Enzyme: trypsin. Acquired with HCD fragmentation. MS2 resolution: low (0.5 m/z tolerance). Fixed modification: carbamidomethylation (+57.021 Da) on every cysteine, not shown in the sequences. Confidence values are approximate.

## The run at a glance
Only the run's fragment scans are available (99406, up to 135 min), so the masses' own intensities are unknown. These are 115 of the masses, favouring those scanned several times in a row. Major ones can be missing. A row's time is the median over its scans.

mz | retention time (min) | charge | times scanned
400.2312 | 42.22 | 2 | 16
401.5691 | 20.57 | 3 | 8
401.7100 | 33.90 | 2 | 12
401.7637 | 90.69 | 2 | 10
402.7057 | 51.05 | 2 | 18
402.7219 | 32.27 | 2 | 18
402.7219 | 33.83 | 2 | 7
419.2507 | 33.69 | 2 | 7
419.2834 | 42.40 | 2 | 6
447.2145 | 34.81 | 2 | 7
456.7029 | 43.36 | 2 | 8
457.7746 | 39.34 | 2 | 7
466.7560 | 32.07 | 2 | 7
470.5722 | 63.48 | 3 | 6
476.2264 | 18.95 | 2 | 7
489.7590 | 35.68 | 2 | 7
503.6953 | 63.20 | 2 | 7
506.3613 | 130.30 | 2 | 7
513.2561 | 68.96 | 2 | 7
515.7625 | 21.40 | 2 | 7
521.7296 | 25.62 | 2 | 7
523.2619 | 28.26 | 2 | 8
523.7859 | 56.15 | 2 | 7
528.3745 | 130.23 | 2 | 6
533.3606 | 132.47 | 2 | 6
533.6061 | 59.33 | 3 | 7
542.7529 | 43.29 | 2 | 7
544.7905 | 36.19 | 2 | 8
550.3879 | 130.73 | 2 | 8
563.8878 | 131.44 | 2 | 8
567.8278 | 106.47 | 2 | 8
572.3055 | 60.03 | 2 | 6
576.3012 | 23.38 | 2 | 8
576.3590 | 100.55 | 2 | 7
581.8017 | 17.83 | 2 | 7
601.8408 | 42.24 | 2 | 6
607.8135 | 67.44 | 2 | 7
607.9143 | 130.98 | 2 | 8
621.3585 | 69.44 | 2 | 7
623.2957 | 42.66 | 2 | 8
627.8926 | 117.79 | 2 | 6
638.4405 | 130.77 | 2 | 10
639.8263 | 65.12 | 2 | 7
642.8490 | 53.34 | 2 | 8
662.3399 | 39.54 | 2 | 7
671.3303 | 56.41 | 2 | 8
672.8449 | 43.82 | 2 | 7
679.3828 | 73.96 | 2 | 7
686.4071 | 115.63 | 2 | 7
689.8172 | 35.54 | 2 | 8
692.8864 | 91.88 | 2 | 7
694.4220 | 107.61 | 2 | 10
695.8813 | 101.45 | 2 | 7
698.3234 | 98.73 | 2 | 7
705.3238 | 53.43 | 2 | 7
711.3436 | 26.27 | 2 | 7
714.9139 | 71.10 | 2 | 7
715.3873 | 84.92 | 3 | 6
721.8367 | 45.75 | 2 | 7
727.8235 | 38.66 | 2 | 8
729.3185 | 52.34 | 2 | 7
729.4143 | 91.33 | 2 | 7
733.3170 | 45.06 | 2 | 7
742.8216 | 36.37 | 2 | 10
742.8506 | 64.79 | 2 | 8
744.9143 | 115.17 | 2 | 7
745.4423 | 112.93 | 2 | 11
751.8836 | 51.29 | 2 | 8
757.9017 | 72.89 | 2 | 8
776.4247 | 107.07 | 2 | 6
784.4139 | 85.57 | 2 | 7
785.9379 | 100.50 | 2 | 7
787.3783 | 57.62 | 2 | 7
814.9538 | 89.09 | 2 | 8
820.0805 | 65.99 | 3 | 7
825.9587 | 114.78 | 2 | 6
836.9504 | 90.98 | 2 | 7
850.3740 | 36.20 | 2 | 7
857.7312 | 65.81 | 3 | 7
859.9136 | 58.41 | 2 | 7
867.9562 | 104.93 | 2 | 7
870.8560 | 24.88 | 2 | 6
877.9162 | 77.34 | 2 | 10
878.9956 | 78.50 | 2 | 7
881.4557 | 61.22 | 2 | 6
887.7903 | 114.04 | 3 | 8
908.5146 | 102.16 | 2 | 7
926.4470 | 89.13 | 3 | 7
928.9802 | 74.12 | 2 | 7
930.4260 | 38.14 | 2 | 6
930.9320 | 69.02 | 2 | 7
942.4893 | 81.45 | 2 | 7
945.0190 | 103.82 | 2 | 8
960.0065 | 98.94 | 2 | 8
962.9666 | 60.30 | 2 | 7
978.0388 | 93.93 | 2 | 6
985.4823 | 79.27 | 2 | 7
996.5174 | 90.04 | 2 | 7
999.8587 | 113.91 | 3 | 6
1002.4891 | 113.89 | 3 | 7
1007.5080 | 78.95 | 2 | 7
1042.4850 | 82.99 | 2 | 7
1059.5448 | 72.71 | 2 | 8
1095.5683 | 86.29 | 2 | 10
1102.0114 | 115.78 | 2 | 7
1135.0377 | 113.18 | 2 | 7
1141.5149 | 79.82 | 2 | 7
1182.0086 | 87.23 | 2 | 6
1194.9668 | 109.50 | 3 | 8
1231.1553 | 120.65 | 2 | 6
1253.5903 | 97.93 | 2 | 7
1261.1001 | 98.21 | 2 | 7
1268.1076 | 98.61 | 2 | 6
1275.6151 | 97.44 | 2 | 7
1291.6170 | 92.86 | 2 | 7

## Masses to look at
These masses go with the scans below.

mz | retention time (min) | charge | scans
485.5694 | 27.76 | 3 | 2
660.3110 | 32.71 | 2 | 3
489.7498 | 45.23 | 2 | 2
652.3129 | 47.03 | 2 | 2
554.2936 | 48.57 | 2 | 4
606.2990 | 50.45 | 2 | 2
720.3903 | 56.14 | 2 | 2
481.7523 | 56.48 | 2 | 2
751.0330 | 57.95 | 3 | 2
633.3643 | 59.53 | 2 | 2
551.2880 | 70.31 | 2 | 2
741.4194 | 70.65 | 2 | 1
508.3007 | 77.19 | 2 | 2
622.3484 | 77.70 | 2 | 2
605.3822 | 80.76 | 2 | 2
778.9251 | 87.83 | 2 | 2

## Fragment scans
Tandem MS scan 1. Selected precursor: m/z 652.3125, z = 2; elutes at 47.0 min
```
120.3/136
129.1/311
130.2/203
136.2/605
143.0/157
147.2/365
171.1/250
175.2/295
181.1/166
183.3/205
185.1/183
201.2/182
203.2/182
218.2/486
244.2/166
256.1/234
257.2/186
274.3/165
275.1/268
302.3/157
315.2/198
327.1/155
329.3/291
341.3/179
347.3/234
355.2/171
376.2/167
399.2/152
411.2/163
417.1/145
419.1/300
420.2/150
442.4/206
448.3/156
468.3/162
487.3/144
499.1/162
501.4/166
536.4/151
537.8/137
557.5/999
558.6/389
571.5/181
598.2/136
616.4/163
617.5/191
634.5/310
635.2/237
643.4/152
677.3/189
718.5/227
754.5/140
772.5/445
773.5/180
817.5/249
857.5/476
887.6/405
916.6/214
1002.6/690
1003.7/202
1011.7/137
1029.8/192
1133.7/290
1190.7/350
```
Putative peptide: LGMDDSQPIEAK
Chance of being right: 99%
Alternative assignments: none found
Peak assignments: 147.2 y1 | 218.2 y2 | 347.3 y3 | 557.5 y5 | 772.5 y7 | 887.6 y8 | 1002.6 y9 | 1133.7 y10 | 1190.7 y11 | 171.1 b2 | 302.3 b3 | 417.1 b4 | 129.1 y1-H2O | 201.2 y2-NH3 | 329.3 y3-H2O | 442.4 y4-H2O | 754.5 y7-H2O | 399.2 b4-H2O | 274.3 a3 | 643.4 parent-H2O++ | 558.6 y5 isotope | 773.5 y7 isotope | 1003.7 y9 isotope

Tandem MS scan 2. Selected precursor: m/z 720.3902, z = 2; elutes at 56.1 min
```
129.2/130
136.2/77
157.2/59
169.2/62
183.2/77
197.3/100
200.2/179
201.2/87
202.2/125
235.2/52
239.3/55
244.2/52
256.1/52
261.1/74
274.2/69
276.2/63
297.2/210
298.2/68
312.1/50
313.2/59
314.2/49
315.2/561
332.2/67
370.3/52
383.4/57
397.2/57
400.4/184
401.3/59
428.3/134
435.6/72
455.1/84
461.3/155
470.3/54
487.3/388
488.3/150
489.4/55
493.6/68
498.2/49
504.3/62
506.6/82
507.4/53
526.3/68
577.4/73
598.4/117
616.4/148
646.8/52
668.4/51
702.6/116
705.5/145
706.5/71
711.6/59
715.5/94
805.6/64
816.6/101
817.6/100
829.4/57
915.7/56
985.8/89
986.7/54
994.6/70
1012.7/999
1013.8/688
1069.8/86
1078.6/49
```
Putative peptide: LSNLPVTVEPNEK
Chance of being right: 99%
Alternative assignments: none found
Peak assignments: 276.2 y2 | 487.3 y4 | 616.4 y5 | 715.5 y6 | 816.6 y7 | 915.7 y8 | 1012.7 y9 | 201.2 b2 | 315.2 b3 | 428.3 b4 | 129.2 y1-H2O | 470.3 y4-NH3 | 598.4 y5-H2O | 994.6 y9-H2O | 183.2 b2-H2O | 297.2 b3-H2O | 400.4 a4 | 711.6 parent-H2O++ | 488.3 y4 isotope | 1013.8 y9 isotope

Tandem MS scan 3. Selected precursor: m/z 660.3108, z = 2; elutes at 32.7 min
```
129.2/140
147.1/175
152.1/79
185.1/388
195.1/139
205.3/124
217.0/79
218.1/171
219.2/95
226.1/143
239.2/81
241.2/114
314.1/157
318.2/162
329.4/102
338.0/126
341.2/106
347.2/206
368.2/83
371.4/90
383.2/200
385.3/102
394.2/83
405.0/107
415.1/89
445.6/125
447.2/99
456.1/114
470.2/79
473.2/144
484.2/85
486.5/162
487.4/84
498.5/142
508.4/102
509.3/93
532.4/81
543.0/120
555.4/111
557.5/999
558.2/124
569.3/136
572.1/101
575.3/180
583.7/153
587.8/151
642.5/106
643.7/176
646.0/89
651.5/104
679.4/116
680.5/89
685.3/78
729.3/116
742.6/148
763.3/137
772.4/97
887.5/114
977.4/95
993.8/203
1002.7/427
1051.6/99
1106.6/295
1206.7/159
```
Relative to scan 1, this peptide measures about 16.00 Da heavier. Shared peaks include scan 1's y1, y2, y3, y5, y7, y8 and y9. Shifted by that mass: that scan's b3 to 318.2, y11 to 1206.7.
Putative peptide: LGM(+15.99)DDSQPIEAK
Chance of being right: 99%
Alternative assignments: none found
Peak assignments: 147.1 y1 | 218.1 y2 | 347.2 y3 | 557.5 y5 | 685.3 y6 | 772.4 y7 | 887.5 y8 | 1002.7 y9 | 575.3 y10++ | 1206.7 y11 | 318.2 b3 | 763.3 b7 | 129.2 y1-H2O | 415.1 b4-H2O | 651.5 parent-H2O++

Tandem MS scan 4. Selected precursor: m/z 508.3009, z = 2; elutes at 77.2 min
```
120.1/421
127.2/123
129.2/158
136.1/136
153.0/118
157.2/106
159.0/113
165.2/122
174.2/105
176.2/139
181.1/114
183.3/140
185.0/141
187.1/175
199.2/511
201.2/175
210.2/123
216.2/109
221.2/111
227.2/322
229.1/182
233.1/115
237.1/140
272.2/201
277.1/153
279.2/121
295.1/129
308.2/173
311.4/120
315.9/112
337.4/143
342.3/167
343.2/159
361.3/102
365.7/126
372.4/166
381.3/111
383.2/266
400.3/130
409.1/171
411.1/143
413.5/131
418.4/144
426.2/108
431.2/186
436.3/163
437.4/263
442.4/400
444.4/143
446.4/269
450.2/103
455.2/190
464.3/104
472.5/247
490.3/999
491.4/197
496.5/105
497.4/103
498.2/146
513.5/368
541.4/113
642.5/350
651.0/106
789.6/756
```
Putative peptide: LLFEAGLPR
Chance of being right: 98%
Alternative assignments: none found
Peak assignments: 272.2 y2 | 442.4 y4 | 513.5 y5 | 642.5 y6 | 789.6 y7 | 227.2 b2 | 157.2 y1-H2O | 199.2 a2 | 120.1 immonium F

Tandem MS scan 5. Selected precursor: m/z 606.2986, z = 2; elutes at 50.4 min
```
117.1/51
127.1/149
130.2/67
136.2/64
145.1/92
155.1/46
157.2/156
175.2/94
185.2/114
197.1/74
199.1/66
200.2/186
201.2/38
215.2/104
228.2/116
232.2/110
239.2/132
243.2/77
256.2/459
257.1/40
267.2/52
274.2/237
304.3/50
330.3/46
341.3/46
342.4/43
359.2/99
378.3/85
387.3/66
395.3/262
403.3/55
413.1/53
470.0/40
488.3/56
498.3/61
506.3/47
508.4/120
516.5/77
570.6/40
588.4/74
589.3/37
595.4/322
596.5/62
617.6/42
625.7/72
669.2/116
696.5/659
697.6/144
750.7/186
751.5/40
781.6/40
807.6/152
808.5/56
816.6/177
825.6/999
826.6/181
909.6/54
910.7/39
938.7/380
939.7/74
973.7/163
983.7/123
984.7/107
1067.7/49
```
Putative peptide: GSEIETSIYGR
Chance of being right: 99%
Alternative assignments: none found
Peak assignments: 175.2 y1 | 232.2 y2 | 395.3 y3 | 508.4 y4 | 595.4 y5 | 696.5 y6 | 825.6 y7 | 938.7 y8 | 470.0 y8++ | 1067.7 y9 | 145.1 b2 | 274.2 b3 | 387.3 b4 | 516.5 b5 | 157.2 y1-H2O | 215.2 y2-NH3 | 378.3 y3-NH3 | 807.6 y7-H2O | 127.1 b2-H2O | 256.2 b3-H2O | 498.3 b5-H2O | 117.1 a2 | 136.2 immonium Y | 596.5 y5 isotope | 697.6 y6 isotope | 826.6 y7 isotope | 939.7 y8 isotope

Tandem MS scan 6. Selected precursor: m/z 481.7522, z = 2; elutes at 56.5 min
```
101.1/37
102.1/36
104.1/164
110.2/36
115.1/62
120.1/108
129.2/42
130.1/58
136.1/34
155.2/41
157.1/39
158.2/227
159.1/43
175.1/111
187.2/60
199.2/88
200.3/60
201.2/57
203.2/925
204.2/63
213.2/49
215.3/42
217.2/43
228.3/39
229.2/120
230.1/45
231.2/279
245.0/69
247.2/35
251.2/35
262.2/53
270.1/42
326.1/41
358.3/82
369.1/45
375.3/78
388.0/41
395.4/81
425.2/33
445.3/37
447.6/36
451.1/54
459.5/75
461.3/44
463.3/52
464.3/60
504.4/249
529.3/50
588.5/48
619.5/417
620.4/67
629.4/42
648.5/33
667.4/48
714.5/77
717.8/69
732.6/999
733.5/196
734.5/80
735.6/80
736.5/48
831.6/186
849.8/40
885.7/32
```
Putative peptide: MVLDEISR
Chance of being right: 99%
Alternative assignments: none found
Peak assignments: 175.1 y1 | 262.2 y2 | 375.3 y3 | 504.4 y4 | 619.5 y5 | 732.6 y6 | 831.6 y7 | 231.2 b2 | 459.5 b4 | 588.5 b5 | 158.2 y1-NH3 | 714.5 y6-H2O | 213.2 b2-H2O | 203.2 a2 | 620.4 y5 isotope | 733.5 y6 isotope

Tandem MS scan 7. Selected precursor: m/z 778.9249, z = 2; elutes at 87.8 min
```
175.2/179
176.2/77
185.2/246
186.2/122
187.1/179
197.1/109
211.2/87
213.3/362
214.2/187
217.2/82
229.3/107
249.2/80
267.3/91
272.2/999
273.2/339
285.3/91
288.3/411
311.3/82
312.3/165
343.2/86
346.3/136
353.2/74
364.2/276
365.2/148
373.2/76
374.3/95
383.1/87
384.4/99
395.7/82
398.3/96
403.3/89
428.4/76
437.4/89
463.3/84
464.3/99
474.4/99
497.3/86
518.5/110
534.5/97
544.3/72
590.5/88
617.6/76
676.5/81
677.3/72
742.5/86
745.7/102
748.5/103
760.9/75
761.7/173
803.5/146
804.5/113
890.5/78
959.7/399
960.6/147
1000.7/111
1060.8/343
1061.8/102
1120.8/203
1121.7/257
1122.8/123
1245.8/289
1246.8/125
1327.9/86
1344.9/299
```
Putative peptide: IVVNATGVWVDDIR
Chance of being right: 99%
Alternative assignments: none found
Peak assignments: 175.2 y1 | 288.3 y2 | 403.3 y3 | 518.5 y4 | 617.6 y5 | 803.5 y6 | 959.7 y8 | 1060.8 y9 | 1245.8 y11 | 1344.9 y12 | 213.3 b2 | 312.3 b3 | 497.3 b5 | 185.2 a2 | 398.3 a4 | 960.6 y8 isotope | 1061.8 y9 isotope | 1246.8 y11 isotope

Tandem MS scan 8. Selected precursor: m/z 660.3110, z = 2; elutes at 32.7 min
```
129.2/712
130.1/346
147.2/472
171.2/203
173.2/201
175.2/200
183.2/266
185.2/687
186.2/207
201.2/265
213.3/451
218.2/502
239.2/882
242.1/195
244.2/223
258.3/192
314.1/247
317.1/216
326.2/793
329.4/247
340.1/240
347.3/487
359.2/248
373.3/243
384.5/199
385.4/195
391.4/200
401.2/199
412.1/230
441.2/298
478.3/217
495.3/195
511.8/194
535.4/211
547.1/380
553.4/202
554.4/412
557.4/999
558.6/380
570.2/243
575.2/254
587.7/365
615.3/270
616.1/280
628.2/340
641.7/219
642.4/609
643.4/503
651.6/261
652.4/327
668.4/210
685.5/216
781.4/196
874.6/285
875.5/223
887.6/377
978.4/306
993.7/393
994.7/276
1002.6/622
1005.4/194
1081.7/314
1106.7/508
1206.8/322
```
Same precursor as scan 3 and at about the same time. The peaks in common include scan 3's y1, y2, y3, y5, y6, y8, y9 and y10++.
Putative peptide: LGM(+15.99)DDSQPIEAK
Chance of being right: 99%
Alternative assignments: none found
Peak assignments: 147.2 y1 | 218.2 y2 | 347.3 y3 | 557.4 y5 | 685.5 y6 | 887.6 y8 | 1002.6 y9 | 575.2 y10++ | 171.2 b2 | 129.2 y1-H2O | 201.2 y2-NH3 | 668.4 y6-NH3 | 651.6 parent-H2O++ | 558.6 y5 isotope

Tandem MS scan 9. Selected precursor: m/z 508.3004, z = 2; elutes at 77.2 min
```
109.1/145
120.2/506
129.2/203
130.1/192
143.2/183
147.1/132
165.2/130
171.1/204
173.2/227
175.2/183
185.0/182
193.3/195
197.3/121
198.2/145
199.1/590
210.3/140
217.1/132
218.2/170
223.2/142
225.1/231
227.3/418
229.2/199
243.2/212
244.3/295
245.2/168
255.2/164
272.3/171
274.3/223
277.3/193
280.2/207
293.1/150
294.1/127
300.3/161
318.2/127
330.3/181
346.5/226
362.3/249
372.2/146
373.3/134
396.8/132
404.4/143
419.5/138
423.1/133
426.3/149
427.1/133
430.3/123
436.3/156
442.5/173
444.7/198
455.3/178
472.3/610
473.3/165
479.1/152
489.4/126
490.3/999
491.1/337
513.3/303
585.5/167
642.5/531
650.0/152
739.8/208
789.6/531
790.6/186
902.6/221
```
The same precursor as scan 4 and at about the same time. The peaks in common include scan 4's b2, y2, y5, y6 and y7.
Putative peptide: LLFEAGLPR
Chance of being right: 99%
Alternative assignments: none found
Peak assignments: 175.2 y1 | 272.3 y2 | 513.3 y5 | 642.5 y6 | 789.6 y7 | 902.6 y8 | 227.3 b2 | 255.2 y2-NH3 | 120.2 immonium F | 790.6 y7 isotope

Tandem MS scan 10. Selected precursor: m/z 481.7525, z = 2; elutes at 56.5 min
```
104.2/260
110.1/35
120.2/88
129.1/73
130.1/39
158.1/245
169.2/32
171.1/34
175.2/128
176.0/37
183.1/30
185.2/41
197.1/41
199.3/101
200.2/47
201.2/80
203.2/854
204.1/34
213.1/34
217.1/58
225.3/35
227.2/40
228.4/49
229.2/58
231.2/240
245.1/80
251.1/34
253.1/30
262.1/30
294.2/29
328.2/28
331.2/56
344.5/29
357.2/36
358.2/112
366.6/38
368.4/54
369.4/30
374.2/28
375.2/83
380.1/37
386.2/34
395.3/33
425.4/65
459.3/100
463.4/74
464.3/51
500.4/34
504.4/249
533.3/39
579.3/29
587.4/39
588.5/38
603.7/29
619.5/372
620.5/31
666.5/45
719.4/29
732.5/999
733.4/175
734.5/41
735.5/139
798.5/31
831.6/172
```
Same precursor as scan 6 and at about the same time. Recurring here: scan 6's b2, b4, y1, y3, y4, y5, y6 and y7.
Putative peptide: MVLDEISR
Chance of being right: 99%
Alternative assignments: none found
Peak assignments: 175.2 y1 | 375.2 y3 | 504.4 y4 | 619.5 y5 | 732.5 y6 | 831.6 y7 | 231.2 b2 | 459.3 b4 | 158.1 y1-NH3 | 203.2 a2 | 620.5 y5 isotope | 733.4 y6 isotope

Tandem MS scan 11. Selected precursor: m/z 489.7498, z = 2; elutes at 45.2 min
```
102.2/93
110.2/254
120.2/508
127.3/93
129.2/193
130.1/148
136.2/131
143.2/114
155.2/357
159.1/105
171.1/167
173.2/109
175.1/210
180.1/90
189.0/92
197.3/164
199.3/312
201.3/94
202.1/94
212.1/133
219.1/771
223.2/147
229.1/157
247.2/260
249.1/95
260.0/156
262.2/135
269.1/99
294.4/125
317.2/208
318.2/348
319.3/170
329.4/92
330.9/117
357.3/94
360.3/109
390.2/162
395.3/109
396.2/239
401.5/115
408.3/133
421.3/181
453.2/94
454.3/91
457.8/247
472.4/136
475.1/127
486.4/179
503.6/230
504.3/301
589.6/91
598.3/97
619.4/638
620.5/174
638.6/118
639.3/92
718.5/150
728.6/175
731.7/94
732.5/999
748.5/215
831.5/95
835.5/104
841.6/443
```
Compared with scan 10, this peptide measures about 15.99 Da heavier. The peaks in common include that scan's y1, y4, y5, y6 and y7. Shifted by that mass: scan 10's b2 to 247.2.
Putative peptide: M(+15.99)VLDEISR
Chance of being right: 99%
Alternative assignments: none found
Peak assignments: 175.1 y1 | 262.2 y2 | 504.3 y4 | 619.4 y5 | 732.5 y6 | 831.5 y7 | 247.2 b2 | 360.3 b3 | 357.3 y3-H2O | 229.1 b2-H2O | 120.2 a1 | 219.1 a2 | 620.5 y5 isotope

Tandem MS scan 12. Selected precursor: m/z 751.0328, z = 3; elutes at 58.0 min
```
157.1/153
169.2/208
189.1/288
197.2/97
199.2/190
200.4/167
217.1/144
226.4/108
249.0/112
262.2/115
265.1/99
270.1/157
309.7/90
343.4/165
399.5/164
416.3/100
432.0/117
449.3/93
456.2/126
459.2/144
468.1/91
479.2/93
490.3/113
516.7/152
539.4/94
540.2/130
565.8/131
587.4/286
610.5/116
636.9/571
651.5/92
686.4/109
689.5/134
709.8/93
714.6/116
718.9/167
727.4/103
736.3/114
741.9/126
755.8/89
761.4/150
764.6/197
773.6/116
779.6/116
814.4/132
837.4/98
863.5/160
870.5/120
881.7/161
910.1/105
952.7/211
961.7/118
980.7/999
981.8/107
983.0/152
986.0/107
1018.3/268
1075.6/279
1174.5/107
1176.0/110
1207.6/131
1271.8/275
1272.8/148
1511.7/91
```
Putative peptide: DTAGAVRPLVPVNM(+15.99)QCTYDK
Chance of being right: 99%
Alternative assignments: none found
Peak assignments: 262.2 y2 | 686.4 y5 | 814.4 y6 | 961.7 y7 | 1075.6 y8 | 1174.5 y9 | 1271.8 y10 | 983.0 y17++ | 1018.3 y18++ | 416.3 b5 | 881.7 b9 | 980.7 b10 | 539.4 b11++ | 199.2 b2-H2O | 981.8 b10 isotope | 1272.8 y10 isotope

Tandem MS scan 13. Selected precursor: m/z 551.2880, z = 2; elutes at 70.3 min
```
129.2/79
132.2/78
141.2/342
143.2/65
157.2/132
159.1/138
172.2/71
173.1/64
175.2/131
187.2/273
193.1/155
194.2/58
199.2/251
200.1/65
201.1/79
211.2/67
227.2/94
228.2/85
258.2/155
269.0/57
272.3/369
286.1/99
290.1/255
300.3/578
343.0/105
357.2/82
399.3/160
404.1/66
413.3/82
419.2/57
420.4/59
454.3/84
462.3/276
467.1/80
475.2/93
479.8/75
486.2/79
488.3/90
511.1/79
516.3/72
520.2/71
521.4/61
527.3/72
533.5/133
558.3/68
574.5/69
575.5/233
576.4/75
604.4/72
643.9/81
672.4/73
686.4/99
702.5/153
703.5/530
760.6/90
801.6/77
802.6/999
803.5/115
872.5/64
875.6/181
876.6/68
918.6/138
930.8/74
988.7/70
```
Putative peptide: LWVQLGDDR
Chance of being right: 99%
Alternative assignments: none found
Peak assignments: 175.2 y1 | 290.1 y2 | 462.3 y4 | 575.5 y5 | 703.5 y6 | 802.6 y7 | 988.7 y8 | 300.3 b2 | 399.3 b3 | 527.3 b4 | 157.2 y1-H2O | 558.3 y5-NH3 | 686.4 y6-NH3 | 272.3 a2 | 159.1 immonium W | 576.4 y5 isotope | 803.5 y7 isotope

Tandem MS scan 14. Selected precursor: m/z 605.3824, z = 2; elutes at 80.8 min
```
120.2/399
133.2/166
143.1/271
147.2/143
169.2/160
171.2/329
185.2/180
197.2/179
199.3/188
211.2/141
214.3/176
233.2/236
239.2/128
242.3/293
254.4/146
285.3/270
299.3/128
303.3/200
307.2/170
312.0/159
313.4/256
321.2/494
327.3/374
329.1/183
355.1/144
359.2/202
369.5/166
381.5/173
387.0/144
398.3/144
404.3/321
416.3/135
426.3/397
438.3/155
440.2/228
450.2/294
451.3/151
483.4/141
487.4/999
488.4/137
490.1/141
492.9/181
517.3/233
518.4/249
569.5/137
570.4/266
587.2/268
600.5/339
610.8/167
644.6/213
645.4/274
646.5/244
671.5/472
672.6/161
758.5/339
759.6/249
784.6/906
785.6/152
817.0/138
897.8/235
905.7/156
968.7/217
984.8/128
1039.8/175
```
Putative peptide: VAAALLALPGVSK
Chance of being right: 99%
Alternative assignments: none found
Peak assignments: 147.2 y1 | 487.4 y5 | 600.5 y6 | 671.5 y7 | 784.6 y8 | 897.8 y9 | 968.7 y10 | 1039.8 y11 | 171.2 b2 | 242.3 b3 | 313.4 b4 | 426.3 b5 | 214.3 a3 | 285.3 a4 | 398.3 a5 | 488.4 y5 isotope | 672.6 y7 isotope | 785.6 y8 isotope

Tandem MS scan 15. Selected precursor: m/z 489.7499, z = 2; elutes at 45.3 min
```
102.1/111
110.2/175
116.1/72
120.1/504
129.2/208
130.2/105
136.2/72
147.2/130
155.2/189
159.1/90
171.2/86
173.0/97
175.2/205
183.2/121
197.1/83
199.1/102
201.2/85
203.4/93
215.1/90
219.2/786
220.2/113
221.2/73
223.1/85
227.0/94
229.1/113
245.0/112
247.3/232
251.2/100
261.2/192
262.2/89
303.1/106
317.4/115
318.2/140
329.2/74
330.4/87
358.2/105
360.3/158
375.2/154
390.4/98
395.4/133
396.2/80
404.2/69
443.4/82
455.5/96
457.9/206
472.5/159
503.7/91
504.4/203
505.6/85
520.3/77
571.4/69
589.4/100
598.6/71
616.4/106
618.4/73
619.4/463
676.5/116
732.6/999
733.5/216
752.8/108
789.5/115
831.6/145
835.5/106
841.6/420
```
The same precursor as scan 11 and at about the same time. Shared peaks include that scan's b2, b3, y1, y4, y5, y6 and y7.
Putative peptide: M(+15.99)VLDEISR
Chance of being right: 99%
Alternative assignments: none found
Peak assignments: 175.2 y1 | 375.2 y3 | 504.4 y4 | 619.4 y5 | 732.6 y6 | 831.6 y7 | 247.3 b2 | 360.3 b3 | 229.1 b2-H2O | 120.1 a1 | 219.2 a2 | 733.5 y6 isotope

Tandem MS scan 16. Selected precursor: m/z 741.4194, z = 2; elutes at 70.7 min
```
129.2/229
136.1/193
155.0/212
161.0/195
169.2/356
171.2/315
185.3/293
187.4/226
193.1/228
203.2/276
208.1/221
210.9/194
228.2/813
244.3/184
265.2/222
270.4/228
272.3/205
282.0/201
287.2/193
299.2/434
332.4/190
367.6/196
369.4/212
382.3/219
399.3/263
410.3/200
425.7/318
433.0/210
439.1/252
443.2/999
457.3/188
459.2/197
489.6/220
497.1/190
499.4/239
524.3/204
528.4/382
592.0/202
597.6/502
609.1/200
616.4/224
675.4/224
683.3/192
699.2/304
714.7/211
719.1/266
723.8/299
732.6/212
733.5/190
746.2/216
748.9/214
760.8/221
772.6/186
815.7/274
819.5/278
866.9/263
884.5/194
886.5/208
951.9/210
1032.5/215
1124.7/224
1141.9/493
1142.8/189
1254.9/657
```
Putative peptide: VQLGGQELTLPQAK
Chance of being right: 60%
Alternative assignments: other (prob. 40%)
Peak assignments: 443.2 y4 | 1141.9 y11 | 1254.9 y12 | 228.2 b2 | 129.2 y1-H2O | 1124.7 y11-NH3 | 732.6 parent-H2O++ | 1142.8 y11 isotope

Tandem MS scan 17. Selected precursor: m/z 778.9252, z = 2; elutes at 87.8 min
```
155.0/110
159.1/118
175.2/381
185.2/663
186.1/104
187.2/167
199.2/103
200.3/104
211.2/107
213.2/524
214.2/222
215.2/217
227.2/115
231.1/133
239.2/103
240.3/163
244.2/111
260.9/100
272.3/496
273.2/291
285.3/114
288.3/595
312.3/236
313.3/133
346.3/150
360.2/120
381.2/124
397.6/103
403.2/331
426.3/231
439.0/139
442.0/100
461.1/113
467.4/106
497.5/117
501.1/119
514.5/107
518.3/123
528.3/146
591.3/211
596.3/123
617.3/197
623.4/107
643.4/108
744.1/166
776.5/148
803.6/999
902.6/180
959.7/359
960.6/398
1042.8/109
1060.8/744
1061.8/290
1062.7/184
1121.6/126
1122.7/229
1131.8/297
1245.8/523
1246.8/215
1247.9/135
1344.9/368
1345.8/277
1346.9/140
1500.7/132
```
The same precursor as scan 7 and at about the same time. Recurring here: that scan's y3, y4, y5, y6, y8, y9, y11 and y12.
Putative peptide: IVVNATGVWVDDIR
Chance of being right: 99%
Alternative assignments: none found
Peak assignments: 175.2 y1 | 288.3 y2 | 403.2 y3 | 518.3 y4 | 617.3 y5 | 803.6 y6 | 902.6 y7 | 959.7 y8 | 1060.8 y9 | 1131.8 y10 | 1245.8 y11 | 623.4 y11++ | 1344.9 y12 | 213.2 b2 | 312.3 b3 | 426.3 b4 | 497.5 b5 | 185.2 a2 | 159.1 immonium W | 1061.8 y9 isotope | 1246.8 y11 isotope | 1345.8 y12 isotope

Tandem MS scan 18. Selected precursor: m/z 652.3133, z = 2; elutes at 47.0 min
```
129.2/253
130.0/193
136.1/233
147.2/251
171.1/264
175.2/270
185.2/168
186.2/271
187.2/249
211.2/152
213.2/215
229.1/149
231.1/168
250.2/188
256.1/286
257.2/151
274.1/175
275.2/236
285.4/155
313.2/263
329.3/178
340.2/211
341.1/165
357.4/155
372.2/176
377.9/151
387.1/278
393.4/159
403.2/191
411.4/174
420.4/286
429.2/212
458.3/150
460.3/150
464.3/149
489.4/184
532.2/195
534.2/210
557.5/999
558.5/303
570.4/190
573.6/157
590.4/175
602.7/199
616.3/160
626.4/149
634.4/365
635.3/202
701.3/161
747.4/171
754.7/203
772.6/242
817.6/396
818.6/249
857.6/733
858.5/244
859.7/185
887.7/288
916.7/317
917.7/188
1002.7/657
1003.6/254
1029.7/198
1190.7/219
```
The same precursor as scan 1 and at about the same time. The peaks in common include scan 1's b2, y1, y5, y7, y8, y9 and y11.
Putative peptide: LGMDDSQPIEAK
Chance of being right: 99%
Alternative assignments: none found
Peak assignments: 147.2 y1 | 460.3 y4 | 557.5 y5 | 772.6 y7 | 387.1 y7++ | 887.7 y8 | 1002.7 y9 | 1190.7 y11 | 171.1 b2 | 532.2 b5 | 747.4 b7 | 129.2 y1-H2O | 329.3 y3-H2O | 558.5 y5 isotope | 1003.6 y9 isotope

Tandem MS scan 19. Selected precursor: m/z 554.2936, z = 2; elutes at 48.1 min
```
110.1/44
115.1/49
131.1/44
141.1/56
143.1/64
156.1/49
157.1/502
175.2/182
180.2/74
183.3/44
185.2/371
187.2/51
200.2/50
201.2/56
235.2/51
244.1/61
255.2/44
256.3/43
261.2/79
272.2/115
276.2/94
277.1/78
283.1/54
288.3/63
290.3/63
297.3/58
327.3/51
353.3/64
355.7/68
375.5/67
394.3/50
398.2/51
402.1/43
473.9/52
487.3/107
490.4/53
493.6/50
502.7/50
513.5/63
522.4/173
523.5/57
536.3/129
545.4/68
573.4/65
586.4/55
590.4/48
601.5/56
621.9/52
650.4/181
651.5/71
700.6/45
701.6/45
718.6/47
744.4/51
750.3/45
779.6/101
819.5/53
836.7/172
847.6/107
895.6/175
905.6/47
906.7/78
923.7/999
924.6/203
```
Putative peptide: ALSGEQFVTR
Chance of being right: 99%
Alternative assignments: none found
Peak assignments: 175.2 y1 | 276.2 y2 | 375.5 y3 | 522.4 y4 | 650.4 y5 | 779.6 y6 | 836.7 y7 | 923.7 y8 | 185.2 b2 | 272.2 b3 | 586.4 b6 | 819.5 y7-NH3 | 157.1 a2 or y1-H2O | 523.5 y4 isotope | 651.5 y5 isotope | 924.6 y8 isotope

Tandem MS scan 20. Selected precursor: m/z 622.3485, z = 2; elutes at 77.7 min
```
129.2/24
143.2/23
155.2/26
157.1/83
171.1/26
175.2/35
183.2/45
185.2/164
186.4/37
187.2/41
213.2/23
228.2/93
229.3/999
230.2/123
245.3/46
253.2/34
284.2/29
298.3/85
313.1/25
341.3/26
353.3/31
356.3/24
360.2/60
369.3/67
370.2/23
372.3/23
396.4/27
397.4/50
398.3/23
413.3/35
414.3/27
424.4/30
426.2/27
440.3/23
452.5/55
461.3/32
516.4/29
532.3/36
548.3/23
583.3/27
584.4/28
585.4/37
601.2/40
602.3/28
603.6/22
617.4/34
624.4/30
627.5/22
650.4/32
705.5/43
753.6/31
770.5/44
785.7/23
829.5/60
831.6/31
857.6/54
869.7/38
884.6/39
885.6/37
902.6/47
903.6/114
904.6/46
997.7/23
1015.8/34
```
Putative peptide: not identified

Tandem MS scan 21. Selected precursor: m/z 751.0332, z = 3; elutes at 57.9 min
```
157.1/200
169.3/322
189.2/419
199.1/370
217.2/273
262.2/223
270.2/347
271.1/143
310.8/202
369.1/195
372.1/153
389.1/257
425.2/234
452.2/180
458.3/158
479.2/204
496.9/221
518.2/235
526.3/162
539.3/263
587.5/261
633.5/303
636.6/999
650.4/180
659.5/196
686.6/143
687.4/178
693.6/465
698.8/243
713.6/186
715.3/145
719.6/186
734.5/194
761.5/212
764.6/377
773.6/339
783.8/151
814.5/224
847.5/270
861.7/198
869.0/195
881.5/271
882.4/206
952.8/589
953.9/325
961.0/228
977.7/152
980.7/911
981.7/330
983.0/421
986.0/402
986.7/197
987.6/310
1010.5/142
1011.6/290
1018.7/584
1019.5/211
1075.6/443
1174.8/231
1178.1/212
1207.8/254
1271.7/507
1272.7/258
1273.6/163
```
Same precursor as scan 12 and at about the same time. Shared peaks include scan 12's b9, b10, b11++, y2, y6, y8, y10 and y17++.
Putative peptide: DTAGAVRPLVPVNM(+15.99)QCTYDK
Chance of being right: 99%
Alternative assignments: none found
Peak assignments: 262.2 y2 | 425.2 y3 | 526.3 y4 | 814.5 y6 | 1075.6 y8 | 1271.7 y10 | 636.6 y10++ | 869.0 y14++ | 983.0 y17++ | 217.2 b2 | 881.5 b9 | 980.7 b10 | 539.3 b11++ | 719.6 b14++ | 783.8 b15++ | 986.7 b18-H2O++ | 189.2 a2 | 981.7 b10 isotope | 1272.7 y10 isotope

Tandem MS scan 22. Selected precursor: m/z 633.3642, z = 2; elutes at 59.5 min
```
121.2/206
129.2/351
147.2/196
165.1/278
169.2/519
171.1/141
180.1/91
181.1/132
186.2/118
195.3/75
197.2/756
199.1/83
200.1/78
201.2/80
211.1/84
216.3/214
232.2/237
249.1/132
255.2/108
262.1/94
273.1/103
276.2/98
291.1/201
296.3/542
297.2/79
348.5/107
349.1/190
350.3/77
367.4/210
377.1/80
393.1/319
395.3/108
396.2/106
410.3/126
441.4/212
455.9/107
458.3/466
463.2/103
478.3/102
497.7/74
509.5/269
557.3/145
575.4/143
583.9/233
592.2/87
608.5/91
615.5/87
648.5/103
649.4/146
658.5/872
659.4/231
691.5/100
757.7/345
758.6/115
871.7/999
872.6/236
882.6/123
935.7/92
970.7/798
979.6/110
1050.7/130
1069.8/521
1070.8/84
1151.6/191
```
Putative peptide: VPVVNVTVPEGR
Chance of being right: 99%
Alternative assignments: none found
Peak assignments: 232.2 y2 | 458.3 y4 | 557.3 y5 | 658.5 y6 | 757.7 y7 | 871.7 y8 | 970.7 y9 | 1069.8 y10 | 583.9 y11++ | 197.2 b2 | 296.3 b3 | 395.3 b4 | 509.5 b5 | 608.5 b6 | 691.5 b7-H2O | 169.2 a2 | 367.4 a4 | 659.4 y6 isotope | 758.6 y7 isotope | 872.6 y8 isotope | 1070.8 y10 isotope

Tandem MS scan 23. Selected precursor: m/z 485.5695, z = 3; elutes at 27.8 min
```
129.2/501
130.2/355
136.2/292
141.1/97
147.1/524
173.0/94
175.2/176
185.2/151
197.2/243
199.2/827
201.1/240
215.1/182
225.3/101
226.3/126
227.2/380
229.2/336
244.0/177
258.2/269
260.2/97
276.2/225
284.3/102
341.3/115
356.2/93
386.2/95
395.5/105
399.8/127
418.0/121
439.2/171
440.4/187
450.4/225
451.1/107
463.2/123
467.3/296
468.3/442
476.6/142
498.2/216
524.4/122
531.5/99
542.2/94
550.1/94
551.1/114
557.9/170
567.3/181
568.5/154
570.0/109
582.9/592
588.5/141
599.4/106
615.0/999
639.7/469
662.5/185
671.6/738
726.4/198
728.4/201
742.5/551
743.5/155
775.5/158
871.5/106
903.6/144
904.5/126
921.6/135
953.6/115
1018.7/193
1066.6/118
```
Putative peptide: ILNEM(+15.99)RDQYEK
Chance of being right: 95%
Alternative assignments: none found
Peak assignments: 147.1 y1 | 276.2 y2 | 439.2 y3 | 567.3 y4 | 284.3 y4++ | 557.9 y8++ | 615.0 y9++ | 671.6 y10++ | 227.2 b2 | 341.3 b3 | 129.2 y1-H2O | 258.2 y2-H2O | 199.2 a2 | 136.2 immonium Y

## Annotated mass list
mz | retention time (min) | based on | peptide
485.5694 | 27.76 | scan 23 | ILNEM(+15.99)RDQYEK
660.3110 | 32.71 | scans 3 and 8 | LGM(+15.99)DDSQPIEAK
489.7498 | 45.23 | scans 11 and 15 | M(+15.99)VLDEISR
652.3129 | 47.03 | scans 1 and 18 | LGMDDSQPIEAK
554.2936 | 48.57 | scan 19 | ALSGEQFVTR
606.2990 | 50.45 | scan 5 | GSEIETSIYGR
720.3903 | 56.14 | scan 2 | LSNLPVTVEPNEK
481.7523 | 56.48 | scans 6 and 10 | MVLDEISR
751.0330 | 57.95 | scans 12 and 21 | DTAGAVRPLVPVNM(+15.99)QCTYDK
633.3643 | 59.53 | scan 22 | VPVVNVTVPEGR
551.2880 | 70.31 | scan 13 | LWVQLGDDR
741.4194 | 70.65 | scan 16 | VQLGGQELTLPQAK (uncertain)
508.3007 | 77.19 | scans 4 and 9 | LLFEAGLPR
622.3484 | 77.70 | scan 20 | unassigned
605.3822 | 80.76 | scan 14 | VAAALLALPGVSK
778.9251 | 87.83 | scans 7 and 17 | IVVNATGVWVDDIR